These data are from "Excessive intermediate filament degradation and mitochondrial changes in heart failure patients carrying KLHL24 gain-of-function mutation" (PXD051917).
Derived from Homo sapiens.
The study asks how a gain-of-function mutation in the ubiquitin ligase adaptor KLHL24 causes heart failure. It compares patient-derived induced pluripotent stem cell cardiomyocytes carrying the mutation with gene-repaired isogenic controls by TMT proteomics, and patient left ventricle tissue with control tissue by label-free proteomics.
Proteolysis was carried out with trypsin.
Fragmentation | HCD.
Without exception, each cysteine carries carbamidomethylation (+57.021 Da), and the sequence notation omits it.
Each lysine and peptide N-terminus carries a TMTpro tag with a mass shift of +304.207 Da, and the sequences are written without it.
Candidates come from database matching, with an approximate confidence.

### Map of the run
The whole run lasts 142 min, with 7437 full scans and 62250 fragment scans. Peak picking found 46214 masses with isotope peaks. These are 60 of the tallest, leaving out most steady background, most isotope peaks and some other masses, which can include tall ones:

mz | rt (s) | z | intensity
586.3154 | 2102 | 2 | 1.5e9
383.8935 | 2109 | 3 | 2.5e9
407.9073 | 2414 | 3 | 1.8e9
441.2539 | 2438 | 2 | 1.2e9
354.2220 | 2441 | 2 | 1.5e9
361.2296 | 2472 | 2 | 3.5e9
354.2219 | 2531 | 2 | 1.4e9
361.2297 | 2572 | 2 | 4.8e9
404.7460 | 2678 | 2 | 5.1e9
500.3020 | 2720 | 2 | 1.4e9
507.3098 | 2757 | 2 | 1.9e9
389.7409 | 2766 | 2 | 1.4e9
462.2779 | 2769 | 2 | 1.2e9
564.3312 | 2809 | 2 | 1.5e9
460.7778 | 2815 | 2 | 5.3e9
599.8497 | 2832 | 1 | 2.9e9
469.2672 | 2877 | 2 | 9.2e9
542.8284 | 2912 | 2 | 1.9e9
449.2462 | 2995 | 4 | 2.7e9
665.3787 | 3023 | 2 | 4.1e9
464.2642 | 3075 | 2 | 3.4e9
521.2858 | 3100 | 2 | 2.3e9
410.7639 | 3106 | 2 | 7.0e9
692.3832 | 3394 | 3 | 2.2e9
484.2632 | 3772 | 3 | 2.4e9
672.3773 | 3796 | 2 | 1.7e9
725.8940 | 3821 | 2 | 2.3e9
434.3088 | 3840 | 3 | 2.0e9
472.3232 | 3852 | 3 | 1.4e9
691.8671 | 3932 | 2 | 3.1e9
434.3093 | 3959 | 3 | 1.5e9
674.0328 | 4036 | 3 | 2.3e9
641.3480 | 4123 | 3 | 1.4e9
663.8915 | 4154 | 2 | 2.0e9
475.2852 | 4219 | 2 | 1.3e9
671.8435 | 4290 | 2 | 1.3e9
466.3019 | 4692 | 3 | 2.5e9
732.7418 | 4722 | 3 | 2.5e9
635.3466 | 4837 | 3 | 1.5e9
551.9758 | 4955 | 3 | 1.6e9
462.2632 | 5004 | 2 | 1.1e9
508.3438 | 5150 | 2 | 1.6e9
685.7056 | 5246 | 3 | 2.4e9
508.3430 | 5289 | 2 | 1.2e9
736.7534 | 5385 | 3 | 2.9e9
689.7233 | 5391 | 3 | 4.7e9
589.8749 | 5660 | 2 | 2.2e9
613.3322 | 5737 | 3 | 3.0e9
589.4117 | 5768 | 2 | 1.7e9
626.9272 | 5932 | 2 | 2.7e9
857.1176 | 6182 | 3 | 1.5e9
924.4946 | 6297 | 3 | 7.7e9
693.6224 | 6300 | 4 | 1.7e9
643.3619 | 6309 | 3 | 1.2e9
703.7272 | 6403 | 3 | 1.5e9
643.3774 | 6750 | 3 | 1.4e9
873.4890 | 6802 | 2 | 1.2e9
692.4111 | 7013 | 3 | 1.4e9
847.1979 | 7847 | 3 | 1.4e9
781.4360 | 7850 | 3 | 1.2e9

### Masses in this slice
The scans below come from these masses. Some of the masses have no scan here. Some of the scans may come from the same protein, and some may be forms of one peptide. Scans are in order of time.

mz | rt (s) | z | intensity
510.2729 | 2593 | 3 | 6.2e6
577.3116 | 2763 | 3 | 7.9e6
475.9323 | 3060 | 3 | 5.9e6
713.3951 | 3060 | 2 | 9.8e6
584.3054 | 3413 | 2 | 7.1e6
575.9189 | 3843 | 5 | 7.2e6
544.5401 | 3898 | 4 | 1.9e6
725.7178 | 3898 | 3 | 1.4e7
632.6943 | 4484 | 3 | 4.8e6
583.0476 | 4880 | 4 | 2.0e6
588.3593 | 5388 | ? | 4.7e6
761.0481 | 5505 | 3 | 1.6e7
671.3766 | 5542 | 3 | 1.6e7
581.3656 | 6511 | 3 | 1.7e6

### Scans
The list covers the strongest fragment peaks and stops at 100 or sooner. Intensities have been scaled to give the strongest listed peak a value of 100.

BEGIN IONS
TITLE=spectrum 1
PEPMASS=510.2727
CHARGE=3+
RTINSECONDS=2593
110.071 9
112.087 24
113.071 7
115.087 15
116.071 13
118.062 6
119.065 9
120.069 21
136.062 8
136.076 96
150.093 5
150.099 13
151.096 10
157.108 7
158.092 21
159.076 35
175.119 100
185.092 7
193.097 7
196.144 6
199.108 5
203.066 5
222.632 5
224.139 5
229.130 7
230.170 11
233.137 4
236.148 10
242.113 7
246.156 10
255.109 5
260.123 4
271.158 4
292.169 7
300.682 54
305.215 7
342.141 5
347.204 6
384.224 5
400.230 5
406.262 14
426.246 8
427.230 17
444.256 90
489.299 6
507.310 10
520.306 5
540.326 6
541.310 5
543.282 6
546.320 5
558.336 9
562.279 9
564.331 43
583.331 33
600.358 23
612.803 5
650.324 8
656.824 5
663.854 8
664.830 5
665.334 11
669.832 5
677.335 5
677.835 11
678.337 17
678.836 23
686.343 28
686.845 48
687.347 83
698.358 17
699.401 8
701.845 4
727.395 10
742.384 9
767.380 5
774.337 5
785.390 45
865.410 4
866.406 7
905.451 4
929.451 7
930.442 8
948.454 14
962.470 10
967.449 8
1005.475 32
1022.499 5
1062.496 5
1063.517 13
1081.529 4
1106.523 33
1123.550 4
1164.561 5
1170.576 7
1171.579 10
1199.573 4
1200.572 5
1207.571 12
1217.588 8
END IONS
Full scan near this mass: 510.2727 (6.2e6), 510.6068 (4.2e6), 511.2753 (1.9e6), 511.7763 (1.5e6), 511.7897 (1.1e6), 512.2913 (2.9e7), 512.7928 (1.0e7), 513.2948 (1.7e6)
Assignments: immonium R-NH3 (112.087), immonium Y (136.076), y1-H2O (157.108), y1-NH3 (158.092), TG internal (159.076), y1 (175.119), PT internal (199.108), SD internal (203.066), y4^2 (222.632), y2-NH3 (229.130), y2 (246.156), y5-NH3^2 (292.169), y5^2 (300.682), tag ion (305.215), y3 (347.204), b1 (406.262), y4-H2O (426.246), y4-NH3 (427.230), y4 (444.256), b2-H2O (489.299), b2 (507.310), b7^2 (543.282), b3-H2O (546.320), y10^2 (562.279), b3 (564.331), y5-NH3 (583.331), y5 (600.358), y6-NH3 (698.358), a4 (699.401), b4 (727.395), y7-NH3 (785.390), b6 (929.451), y8-NH3 (948.454), y9-NH3 (1005.475), y9 (1022.499), y10-NH3 (1106.523), y10 (1123.550)
Interpretation: TTGYSDRPTAR
Estimated confidence: firm
Protein: ADP-ribosylation factor GTPase-activating protein 3 (ARFGAP3, Q9NP61)

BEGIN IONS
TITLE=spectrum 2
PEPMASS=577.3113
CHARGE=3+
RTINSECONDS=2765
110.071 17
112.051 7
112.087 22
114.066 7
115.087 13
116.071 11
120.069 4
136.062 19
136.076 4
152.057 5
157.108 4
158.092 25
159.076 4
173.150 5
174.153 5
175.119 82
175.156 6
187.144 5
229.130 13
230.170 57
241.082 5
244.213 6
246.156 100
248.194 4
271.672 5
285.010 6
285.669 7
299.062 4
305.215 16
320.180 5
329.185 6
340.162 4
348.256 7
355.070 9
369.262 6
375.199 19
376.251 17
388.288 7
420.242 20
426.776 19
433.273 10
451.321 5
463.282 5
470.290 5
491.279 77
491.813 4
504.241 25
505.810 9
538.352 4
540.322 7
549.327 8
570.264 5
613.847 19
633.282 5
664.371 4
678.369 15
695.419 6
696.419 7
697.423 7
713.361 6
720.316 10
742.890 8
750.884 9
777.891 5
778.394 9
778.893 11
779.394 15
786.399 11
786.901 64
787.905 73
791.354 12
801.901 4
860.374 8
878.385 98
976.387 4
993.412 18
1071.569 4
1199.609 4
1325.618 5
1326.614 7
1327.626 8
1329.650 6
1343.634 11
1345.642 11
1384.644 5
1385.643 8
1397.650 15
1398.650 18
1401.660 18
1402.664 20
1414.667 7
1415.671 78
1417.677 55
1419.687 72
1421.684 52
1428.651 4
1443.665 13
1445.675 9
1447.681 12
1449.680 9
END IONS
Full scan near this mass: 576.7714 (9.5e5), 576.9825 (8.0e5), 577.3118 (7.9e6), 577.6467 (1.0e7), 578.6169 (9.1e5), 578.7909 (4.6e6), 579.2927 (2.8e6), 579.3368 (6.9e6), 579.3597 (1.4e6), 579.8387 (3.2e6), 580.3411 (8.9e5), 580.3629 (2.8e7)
Assignments: immonium R-NH3 (112.087), y1-H2O (157.108), y1-NH3 (158.092), y1 (175.119), y2-NH3 (229.130), y2 (246.156), tag ion (305.215), b1^2 (369.262), y3 (375.199), b2^2 (426.776), b3^2 (470.290), y4 (504.241), b4^2 (505.810), b5-H2O^2 (540.322), b5^2 (549.327), b6^2 (613.847), y5 (633.282), b7^2 (678.369), y6 (720.316), b8^2 (742.890), y7 (791.354), y8-H2O (860.374), y8 (878.385), y9-NH3 (976.387), y9 (993.412)
Interpretation: KDSASEEEAR
Estimated confidence: firm
Protein: Cell growth-regulating nucleolar protein (LYAR, Q9NX58)

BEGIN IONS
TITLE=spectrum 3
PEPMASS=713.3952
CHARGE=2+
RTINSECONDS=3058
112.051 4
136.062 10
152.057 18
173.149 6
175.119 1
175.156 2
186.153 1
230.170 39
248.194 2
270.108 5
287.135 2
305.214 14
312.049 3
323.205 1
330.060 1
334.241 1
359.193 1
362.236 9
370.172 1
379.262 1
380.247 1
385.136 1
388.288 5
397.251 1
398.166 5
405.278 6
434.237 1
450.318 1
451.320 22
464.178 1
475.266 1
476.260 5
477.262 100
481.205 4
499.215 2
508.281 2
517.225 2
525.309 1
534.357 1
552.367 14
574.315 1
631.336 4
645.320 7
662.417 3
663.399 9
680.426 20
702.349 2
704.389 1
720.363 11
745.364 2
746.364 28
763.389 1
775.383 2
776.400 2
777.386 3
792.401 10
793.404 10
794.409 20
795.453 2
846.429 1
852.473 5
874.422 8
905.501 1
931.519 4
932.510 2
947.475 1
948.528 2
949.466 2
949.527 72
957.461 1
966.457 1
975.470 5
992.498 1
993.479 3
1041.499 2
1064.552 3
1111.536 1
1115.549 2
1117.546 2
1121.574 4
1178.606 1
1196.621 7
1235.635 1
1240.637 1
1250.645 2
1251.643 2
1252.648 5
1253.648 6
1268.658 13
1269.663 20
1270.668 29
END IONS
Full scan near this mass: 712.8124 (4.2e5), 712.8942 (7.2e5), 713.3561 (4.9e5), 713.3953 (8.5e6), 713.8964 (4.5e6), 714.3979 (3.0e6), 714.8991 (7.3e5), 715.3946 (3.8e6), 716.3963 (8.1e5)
Assignments: DPG internal (270.108), tag ion (305.214), a1 (334.241), b1 (362.236), DPGD internal (385.136), PGDQ internal (398.166), y1 (451.320), y6^2 (475.266), b2 (477.262), PGDQT internal (499.215), y2-H2O (534.357), y2 (552.367), b3 (574.315), b4 (631.336), y3-H2O (662.417), y3-NH3 (663.399), y3 (680.426), p-H2O^2 (704.389), b5 (746.364), y4 (795.453), a6 (846.429), y5 (852.473), b6 (874.422), y6-H2O (931.519), a7 (947.475), y6 (949.527), b7-H2O (957.461), b7 (975.470), y7 (1064.552)
Interpretation: GDPGDQTK
Estimated confidence: firm
Protein: Constitutive coactivator of PPAR-gamma-like protein 1 (FAM120A, Q9NZB2)

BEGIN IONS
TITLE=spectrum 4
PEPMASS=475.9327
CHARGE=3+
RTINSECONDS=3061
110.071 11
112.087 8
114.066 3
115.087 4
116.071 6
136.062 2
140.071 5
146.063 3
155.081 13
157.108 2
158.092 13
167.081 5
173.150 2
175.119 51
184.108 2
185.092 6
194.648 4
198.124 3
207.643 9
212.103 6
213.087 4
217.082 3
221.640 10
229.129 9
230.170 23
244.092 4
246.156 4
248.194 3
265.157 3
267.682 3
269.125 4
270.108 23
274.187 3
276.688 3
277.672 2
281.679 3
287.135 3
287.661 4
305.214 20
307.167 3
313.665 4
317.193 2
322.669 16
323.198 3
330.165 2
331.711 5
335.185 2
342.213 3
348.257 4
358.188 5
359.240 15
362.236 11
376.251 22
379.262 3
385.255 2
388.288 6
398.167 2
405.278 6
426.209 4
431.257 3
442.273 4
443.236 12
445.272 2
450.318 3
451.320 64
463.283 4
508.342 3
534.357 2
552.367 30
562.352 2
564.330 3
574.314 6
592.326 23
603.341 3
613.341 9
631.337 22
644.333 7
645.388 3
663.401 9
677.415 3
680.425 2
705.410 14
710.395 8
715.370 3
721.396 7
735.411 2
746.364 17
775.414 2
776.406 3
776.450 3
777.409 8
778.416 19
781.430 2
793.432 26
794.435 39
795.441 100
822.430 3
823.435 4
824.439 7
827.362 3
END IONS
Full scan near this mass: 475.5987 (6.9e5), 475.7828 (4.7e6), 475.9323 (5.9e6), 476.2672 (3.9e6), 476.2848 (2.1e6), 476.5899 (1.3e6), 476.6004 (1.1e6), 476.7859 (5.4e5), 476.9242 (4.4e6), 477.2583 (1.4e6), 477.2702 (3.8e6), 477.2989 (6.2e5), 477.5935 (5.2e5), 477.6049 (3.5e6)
Same neutral mass as scan 3, at another charge and at about the same time. The peaks in common include scan 3's b1, b3, b4, b5, y1, y2 and y3.
Assignments: y2-H2O^2 (267.682), DPG internal (270.108), y2^2 (276.688), tag ion (305.214), y3-H2O^2 (331.711), b1 (362.236), PGDQ internal (398.167), y1 (451.320), y2-H2O (534.357), y2 (552.367), b3 (574.314), a4 (603.341), b4 (631.337), y3-NH3 (663.401), y3 (680.425), b5 (746.364)
Interpretation: GDPGDQTK
Estimated confidence: firm
Protein: Constitutive coactivator of PPAR-gamma-like protein 1 (FAM120A, Q9NZB2)

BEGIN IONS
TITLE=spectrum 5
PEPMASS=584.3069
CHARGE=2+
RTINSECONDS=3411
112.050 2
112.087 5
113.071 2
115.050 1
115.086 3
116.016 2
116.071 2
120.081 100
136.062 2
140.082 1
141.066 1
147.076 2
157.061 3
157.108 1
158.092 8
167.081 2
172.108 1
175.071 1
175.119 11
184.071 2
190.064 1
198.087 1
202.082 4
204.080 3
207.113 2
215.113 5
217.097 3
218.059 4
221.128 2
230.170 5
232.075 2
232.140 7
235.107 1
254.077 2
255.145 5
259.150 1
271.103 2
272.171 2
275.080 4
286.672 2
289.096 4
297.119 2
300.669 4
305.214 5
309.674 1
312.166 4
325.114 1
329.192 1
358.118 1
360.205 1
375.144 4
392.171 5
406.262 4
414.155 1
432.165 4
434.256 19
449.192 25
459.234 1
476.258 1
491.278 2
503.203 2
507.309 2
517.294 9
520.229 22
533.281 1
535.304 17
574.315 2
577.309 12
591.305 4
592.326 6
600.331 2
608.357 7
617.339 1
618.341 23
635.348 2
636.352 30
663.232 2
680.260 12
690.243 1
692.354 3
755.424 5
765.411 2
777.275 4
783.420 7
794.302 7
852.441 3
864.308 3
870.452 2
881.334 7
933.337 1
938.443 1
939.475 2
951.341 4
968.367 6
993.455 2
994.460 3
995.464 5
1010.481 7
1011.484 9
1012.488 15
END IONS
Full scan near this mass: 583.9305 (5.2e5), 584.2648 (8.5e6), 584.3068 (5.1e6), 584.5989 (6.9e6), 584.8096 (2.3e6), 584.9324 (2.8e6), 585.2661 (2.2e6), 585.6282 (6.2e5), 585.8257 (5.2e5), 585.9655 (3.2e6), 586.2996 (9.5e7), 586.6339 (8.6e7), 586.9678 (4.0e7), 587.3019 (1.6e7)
Assignments: immonium R-NH3 (112.087), immonium F (120.081), y1-H2O (157.108), y1-NH3 (158.092), y1 (175.119), y2-NH3 (255.145), y2 (272.171), tag ion (305.214), y3-NH3 (312.166), y3 (329.192), y4-NH3 (459.234), y4 (476.258), y5 (577.309), b3 (591.305), b4 (692.354)
Interpretation: GNDTFGPR
Estimated confidence: firm
Protein: A-kinase anchor protein 8-like (AKAP8L, Q9ULX6)
Further peaks fit a co-eluting peptide: ETTFSSNCAGCGR [z=3] - y2 (232.140), y3 (392.171), y4 (449.192), y5 (520.229), b2 (535.304), b3 (636.352), y6 (680.260), b4 (783.420), y7 (794.302), b5 (870.452), y8 (881.334), y9 (968.367)

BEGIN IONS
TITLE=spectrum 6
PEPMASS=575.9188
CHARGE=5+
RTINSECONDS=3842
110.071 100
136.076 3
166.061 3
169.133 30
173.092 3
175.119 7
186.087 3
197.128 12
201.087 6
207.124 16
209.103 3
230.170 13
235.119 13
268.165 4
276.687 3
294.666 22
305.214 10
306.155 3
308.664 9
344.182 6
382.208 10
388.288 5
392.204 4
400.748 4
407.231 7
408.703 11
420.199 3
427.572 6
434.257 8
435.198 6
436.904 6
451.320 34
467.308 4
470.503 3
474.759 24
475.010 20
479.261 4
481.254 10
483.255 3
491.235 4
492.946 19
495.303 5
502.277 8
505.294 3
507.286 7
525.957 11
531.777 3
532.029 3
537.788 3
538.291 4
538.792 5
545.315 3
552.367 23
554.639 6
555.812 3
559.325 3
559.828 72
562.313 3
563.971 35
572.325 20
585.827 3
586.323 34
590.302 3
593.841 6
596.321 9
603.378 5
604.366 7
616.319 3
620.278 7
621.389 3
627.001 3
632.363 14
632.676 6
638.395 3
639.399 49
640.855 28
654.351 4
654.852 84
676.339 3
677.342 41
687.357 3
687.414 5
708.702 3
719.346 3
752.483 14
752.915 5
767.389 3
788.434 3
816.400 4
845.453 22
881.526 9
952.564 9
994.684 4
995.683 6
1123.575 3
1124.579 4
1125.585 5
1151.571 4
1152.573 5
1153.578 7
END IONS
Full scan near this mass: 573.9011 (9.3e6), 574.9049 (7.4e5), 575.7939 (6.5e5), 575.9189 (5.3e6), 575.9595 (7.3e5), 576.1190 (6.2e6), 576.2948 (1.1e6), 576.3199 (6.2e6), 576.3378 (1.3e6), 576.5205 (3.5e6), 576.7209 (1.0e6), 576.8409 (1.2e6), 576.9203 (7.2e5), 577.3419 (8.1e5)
Assignments: immonium H (110.071), PV-CO internal (169.133), AE-CO internal (173.092), AN internal (186.087), PV internal (197.128), AE internal (201.087), HP-CO internal (207.124), HA internal (209.103), HP internal (235.119), PVA internal (268.165), y2^2 (276.687), tag ion (305.214), PHA internal (306.155), PVAN internal (382.208), ANPH internal (420.199), b1 (434.257), PHAE internal (435.198), b8^3 (436.904), y1 (451.320), PVANP internal (479.261), b5^2 (481.254), QRPL internal (495.303), b10^3 (502.277), b11^3 (525.957), y7^2 (545.315), y2 (552.367), b2 (562.313), b12^3 (563.971), b7^2 (586.323), y8^2 (593.841), b13^3 (596.321), PVANPH internal (616.319), y3-H2O (621.389), y3 (639.399), b8^2 (654.852), b3 (677.342), b16^3 (708.702), y4 (752.483), b10^2 (752.915), b11^2 (788.434), b12^2 (845.453), y5 (881.526), y6 (952.564)
Interpretation: EQDQRPLHPVANPHAEISTK
Estimated confidence: firm
Protein: Cell growth-regulating nucleolar protein (LYAR, Q9NX58)

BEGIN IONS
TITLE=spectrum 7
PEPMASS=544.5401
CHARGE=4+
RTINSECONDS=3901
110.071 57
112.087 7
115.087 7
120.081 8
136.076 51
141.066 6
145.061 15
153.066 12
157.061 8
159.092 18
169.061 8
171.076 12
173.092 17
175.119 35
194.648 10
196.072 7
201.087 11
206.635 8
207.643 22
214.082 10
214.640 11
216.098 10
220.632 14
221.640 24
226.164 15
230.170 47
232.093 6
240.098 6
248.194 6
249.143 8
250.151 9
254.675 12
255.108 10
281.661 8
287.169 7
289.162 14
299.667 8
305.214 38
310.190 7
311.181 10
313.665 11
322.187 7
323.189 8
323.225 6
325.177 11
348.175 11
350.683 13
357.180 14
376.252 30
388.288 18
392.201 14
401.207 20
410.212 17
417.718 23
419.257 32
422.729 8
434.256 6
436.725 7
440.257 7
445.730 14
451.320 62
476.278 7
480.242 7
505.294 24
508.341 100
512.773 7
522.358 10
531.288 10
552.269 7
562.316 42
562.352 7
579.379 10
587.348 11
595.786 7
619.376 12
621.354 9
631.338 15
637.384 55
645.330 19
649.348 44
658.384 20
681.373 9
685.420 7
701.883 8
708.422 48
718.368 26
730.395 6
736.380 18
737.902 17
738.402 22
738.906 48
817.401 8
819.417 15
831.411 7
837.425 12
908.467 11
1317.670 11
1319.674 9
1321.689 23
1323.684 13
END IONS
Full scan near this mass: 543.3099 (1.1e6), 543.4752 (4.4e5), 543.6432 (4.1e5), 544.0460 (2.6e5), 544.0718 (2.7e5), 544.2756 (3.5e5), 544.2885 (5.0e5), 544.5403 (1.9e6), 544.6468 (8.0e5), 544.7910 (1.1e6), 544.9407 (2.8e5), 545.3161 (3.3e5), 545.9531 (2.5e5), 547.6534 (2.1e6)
Assignments: GSS-H2O internal (214.082), y1^2 (226.164), GSS internal (232.093), y2^2 (254.675), tag ion (305.214), y3-H2O^2 (310.190), b1 (376.252), y1 (451.320), b2 (505.294), y2 (508.341), b3 (562.316), y3-H2O (619.376), a4 (621.354), b4-H2O (631.338), y3 (637.384), b4 (649.348), y4 (708.422), b5-H2O (718.368), b5 (736.380), b6-H2O (819.417), b6 (837.425), b7 (908.467), y11-NH3 (1321.689)
Interpretation: AEGSSTASSGSQLAEGK
Estimated confidence: firm
Protein: Constitutive coactivator of PPAR-gamma-like protein 1 (FAM120A, Q9NZB2)

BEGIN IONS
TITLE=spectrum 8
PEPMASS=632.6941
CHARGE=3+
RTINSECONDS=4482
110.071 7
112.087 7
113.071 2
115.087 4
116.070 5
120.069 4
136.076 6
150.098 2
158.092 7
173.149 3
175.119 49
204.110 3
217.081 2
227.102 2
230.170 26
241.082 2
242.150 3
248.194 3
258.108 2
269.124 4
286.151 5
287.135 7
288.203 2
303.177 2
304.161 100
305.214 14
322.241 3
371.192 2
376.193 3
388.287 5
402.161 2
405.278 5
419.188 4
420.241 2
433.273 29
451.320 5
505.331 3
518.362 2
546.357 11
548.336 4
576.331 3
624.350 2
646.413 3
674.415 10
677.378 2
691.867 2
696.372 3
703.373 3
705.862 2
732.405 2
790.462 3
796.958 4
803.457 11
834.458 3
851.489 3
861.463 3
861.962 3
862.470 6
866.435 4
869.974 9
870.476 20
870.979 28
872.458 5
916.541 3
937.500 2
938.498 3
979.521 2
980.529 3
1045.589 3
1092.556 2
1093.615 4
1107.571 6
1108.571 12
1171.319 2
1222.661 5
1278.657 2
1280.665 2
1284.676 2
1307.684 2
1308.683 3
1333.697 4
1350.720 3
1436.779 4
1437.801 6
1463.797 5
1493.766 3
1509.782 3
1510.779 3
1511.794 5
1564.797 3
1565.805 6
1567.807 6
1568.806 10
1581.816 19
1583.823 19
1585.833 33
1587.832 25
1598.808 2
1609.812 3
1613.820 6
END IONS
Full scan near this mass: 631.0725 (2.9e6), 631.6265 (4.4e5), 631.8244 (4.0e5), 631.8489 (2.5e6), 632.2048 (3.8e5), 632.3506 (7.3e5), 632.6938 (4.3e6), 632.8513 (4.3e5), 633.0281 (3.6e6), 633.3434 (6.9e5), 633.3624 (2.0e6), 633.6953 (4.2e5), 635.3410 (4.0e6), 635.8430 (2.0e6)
Assignments: immonium R-NH3 (112.087), y1-NH3 (158.092), y1 (175.119), LQ internal (242.150), QE internal (258.108), y2-H2O (286.151), y2-NH3 (287.135), y2 (304.161), tag ion (305.214), LQE internal (371.192), y3-NH3 (402.161), a1 (405.278), y3 (419.188), b1 (433.273), a2 (518.362), b2 (546.357), KD internal (548.336), b3 (674.415), EKD internal (677.378), y9^2 (732.405), LEKD internal (790.462), b8^2 (796.958), b4 (803.457), y4-NH3 (834.458), y4 (851.489), b5 (916.541), y5 (980.529), b6 (1045.589), y6 (1093.615), y7 (1222.661), y8-NH3 (1333.697), y8 (1350.720), y9 (1463.797)
Interpretation: QLQELEKDER
Estimated confidence: firm
Protein: E3 ubiquitin-protein ligase TRIM21 (TRIM21, P19474)

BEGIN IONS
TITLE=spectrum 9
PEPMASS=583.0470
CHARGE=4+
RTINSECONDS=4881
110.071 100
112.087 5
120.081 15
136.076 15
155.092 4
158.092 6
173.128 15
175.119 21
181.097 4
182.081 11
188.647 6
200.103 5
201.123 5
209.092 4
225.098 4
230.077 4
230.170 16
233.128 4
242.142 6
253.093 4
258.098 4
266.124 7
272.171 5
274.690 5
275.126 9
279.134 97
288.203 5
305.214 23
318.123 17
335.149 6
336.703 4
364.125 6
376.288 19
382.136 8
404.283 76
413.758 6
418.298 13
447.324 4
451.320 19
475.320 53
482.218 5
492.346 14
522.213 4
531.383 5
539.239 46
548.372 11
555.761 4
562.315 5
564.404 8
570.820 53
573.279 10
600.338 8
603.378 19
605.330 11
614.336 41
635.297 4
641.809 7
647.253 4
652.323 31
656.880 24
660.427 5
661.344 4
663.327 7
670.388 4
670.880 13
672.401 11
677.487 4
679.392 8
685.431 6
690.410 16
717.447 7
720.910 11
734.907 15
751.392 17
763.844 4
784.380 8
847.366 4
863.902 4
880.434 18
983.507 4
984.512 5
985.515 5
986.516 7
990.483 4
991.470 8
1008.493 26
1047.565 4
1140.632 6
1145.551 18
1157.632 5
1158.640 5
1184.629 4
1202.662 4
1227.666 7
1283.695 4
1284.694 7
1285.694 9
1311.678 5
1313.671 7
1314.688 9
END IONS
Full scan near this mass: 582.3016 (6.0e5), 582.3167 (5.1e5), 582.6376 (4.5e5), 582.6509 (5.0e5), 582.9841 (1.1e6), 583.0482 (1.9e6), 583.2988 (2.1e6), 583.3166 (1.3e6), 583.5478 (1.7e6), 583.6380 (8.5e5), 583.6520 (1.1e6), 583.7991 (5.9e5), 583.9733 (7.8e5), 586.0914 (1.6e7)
Assignments: immonium H (110.071), immonium R-NH3 (112.087), immonium F (120.081), y1-NH3 (158.092), SI-CO internal (173.128), y1 (175.119), AQ internal (200.103), SI internal (201.123), DH-CO internal (225.098), DH internal (253.093), HQ internal (266.124), HH internal (275.126), tag ion (305.214), y2-NH3 (318.123), y2 (335.149), EDH-H2O internal (364.125), a1 (376.288), EDH internal (382.136), b1 (404.283), a2 (447.324), b2 (475.320), y3 (482.218), y4-NH3 (522.213), y4 (539.239), y9^2 (573.279), b3 (603.378), y5-NH3 (635.297), y10^2 (641.809), y5 (652.323), b9^2 (661.344), b4-H2O (672.401), b4 (690.410), y6 (751.392), y12^2 (763.844), y14^2 (863.902), y7 (880.434), y8-H2O (990.483), y8-NH3 (991.470), y8 (1008.493), b7 (1047.565), y9 (1145.551), b8 (1184.629)
Interpretation: VAQSIEDHHQEVIGFCR
Estimated confidence: firm
Protein: Constitutive coactivator of PPAR-gamma-like protein 1 (FAM120A, Q9NZB2)

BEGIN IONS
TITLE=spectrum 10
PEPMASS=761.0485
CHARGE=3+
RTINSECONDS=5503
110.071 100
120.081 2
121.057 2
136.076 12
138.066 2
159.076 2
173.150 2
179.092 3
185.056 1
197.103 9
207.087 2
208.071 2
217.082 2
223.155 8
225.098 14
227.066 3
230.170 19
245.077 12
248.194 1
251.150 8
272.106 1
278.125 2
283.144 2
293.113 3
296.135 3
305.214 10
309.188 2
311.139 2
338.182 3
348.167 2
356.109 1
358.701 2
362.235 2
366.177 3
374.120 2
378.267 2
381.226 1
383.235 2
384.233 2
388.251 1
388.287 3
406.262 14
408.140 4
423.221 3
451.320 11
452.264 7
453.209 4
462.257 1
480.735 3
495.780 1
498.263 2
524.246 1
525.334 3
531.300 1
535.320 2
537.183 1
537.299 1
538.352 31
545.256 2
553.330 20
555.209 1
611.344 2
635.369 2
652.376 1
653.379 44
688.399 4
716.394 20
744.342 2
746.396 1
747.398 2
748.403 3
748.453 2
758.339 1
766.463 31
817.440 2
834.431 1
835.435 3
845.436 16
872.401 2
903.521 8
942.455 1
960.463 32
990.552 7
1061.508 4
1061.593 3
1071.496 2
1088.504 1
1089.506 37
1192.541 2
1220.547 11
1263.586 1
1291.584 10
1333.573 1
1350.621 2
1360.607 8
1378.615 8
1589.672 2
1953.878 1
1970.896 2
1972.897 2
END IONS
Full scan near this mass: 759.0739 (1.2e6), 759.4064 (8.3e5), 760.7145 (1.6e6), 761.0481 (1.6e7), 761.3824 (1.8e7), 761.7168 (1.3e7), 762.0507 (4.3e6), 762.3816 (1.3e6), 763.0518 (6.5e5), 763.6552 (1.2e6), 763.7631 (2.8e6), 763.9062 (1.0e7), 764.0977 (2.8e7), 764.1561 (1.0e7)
Assignments: immonium H (110.071), immonium F (120.081), immonium Y (136.076), AS internal (159.076), SH-CO internal (197.103), SH-H2O internal (207.087), ED-CO internal (217.082), HL-CO internal (223.155), SH internal (225.098), ED-H2O internal (227.066), ED internal (245.077), HL internal (251.150), ASH-H2O internal (278.125), FY-CO internal (283.144), YE internal (293.113), ASH internal (296.135), tag ion (305.214), FY internal (311.139), SHL internal (338.182), EDE-H2O internal (356.109), HLD internal (366.177), EDE internal (374.120), a1 (378.267), b1 (406.262), YED internal (408.140), y1 (451.320), y5^2 (452.264), SHLD internal (453.209), y6^2 (495.780), a2 (525.334), y7^2 (531.300), b2-H2O (535.320), YEDE internal (537.183), y2 (538.352), b2 (553.330), FYED internal (555.209), y3-H2O (635.369), y3 (653.379), a3 (688.399), b3 (716.394), y4-H2O (748.453), b10^2 (758.339), y4 (766.463), a4 (817.440), b4 (845.436), b12^2 (872.401), y5 (903.521), b5-H2O (942.455), b5 (960.463), y6 (990.552), a6 (1061.508), y7 (1061.593), b6-H2O (1071.496), b6 (1089.506), b7 (1220.547), a8 (1263.586), b8 (1291.584), a9 (1350.621), b9-H2O (1360.607), b9 (1378.615)
Interpretation: TFYEDEMASHLDSK
Estimated confidence: firm
Protein: A-kinase anchor protein 8-like (AKAP8L, Q9ULX6)

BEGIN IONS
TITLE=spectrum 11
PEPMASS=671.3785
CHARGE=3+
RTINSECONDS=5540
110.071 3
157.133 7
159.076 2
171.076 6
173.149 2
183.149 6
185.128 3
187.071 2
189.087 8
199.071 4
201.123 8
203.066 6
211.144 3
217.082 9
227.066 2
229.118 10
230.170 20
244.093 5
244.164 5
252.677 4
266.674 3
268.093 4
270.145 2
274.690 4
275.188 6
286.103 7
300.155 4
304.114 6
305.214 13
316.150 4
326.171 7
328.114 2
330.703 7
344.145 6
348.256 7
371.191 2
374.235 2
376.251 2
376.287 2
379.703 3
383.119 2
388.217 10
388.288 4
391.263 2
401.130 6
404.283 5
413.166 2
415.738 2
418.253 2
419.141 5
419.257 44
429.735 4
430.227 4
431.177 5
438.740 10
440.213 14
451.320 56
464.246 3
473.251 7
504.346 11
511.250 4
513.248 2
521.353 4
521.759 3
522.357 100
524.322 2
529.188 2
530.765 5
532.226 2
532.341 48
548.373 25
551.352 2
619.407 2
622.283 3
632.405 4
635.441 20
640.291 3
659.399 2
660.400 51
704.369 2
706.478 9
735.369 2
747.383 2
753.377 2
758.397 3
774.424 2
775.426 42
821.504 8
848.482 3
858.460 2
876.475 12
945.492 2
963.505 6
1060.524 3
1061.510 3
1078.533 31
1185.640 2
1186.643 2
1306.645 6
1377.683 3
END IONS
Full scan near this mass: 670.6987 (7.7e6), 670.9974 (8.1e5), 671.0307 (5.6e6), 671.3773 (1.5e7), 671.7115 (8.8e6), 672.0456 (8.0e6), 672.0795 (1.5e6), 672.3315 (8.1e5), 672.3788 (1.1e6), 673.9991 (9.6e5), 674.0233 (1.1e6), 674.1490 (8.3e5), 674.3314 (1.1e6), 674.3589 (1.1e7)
Assignments: AI-CO internal (157.133), DA-CO internal (159.076), TS-H2O internal (171.076), AI internal (185.128), DA internal (187.071), TS internal (189.087), DT-H2O internal (199.071), DL-CO internal (201.123), SD internal (203.066), DT internal (217.082), DL internal (229.118), QD internal (244.093), DTS-H2O internal (286.103), LDA internal (300.155), DTS internal (304.114), tag ion (305.214), SDL internal (316.150), DLD internal (344.145), DAIA internal (371.191), a1 (391.263), DTSD internal (419.141), b1 (419.257), SDLD internal (431.177), y1 (451.320), a2 (504.346), y2 (522.357), b2 (532.341), a3 (632.405), y3 (635.441), b3 (660.400), y4 (706.478), b4-NH3 (758.397), b4 (775.426), y5 (821.504), a5 (848.482), b5-H2O (858.460), b5 (876.475), b6-H2O (945.492), b6 (963.505), b7-H2O (1060.524), b7-NH3 (1061.510), b7 (1078.533), b9 (1306.645), b10 (1377.683)
Interpretation: NIQDTSDLDAIAK
Estimated confidence: firm
Protein: Constitutive coactivator of PPAR-gamma-like protein 1 (FAM120A, Q9NZB2)

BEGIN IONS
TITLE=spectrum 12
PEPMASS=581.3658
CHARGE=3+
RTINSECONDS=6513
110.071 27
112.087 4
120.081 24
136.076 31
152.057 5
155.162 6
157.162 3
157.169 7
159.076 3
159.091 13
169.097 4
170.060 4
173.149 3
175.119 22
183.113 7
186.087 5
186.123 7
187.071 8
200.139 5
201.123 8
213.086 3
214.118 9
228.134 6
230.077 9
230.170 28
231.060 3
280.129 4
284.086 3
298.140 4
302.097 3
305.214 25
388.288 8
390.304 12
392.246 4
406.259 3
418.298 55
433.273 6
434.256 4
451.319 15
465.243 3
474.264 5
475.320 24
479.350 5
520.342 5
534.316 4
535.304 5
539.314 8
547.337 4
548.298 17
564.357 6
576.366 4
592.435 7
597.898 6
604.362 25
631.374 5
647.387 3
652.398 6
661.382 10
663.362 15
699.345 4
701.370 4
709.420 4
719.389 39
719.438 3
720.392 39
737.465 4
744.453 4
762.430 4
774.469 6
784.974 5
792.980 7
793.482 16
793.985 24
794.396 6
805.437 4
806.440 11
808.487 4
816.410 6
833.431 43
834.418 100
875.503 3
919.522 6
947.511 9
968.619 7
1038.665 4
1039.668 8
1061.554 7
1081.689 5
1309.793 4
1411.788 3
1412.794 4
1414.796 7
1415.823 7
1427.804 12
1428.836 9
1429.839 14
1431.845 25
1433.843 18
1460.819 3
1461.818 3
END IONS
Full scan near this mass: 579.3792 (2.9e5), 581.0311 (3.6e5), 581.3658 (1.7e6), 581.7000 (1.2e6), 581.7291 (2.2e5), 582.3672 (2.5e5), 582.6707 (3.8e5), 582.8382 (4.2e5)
Assignments: immonium R-NH3 (112.087), immonium F (120.081), y1 (175.119), tag ion (305.214), b1 (433.273), b2 (548.298), y7^2 (597.898), b3 (661.382), y3-NH3 (737.465), b4 (774.469), y5 (968.619)
Interpretation: QDILTIFKR
Estimated confidence: good
Protein: ADP-ribosylation factor GTPase-activating protein 3 (ARFGAP3, Q9NP61)

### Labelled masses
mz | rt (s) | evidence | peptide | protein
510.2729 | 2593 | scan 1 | TTGYSDRPTAR | ARFGAP3
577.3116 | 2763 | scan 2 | KDSASEEEAR | LYAR
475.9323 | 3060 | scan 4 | GDPGDQTK | FAM120A
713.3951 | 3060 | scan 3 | GDPGDQTK | FAM120A
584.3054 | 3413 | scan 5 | GNDTFGPR | AKAP8L
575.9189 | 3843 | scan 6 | EQDQRPLHPVANPHAEISTK | LYAR
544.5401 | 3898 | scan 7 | AEGSSTASSGSQLAEGK | FAM120A
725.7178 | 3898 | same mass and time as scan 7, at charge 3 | AEGSSTASSGSQLAEGK | FAM120A
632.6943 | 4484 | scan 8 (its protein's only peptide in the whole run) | QLQELEKDER | TRIM21 (rests on one peptide)
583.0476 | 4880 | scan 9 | VAQSIEDHHQEVIGFCR | FAM120A
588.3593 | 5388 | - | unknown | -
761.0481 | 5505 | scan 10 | TFYEDEMASHLDSK | AKAP8L
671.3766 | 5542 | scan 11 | NIQDTSDLDAIAK | FAM120A
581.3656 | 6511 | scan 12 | QDILTIFKR | ARFGAP3

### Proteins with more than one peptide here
- Scans 1 and 12: 2 peptides of ADP-ribosylation factor GTPase-activating protein 3 (ARFGAP3, Q9NP61). These scans cover residues 7-15 and 393-403 of its 516 residues.
- Scans 2 and 6: 2 peptides of Cell growth-regulating nucleolar protein (LYAR, Q9NX58). These scans cover residues 149-168 and 256-265 of its 379 residues.
- Scans 3, 4, 7, 9 and 11: 4 peptides of Constitutive coactivator of PPAR-gamma-like protein 1 (FAM120A, Q9NZB2). These scans cover residues 159-175, 292-304 and 495-519 of its 1118 residues.
- Scans 5 and 10: 2 peptides of A-kinase anchor protein 8-like (AKAP8L, Q9ULX6). These scans cover residues 172-179 and 398-411 of its 646 residues.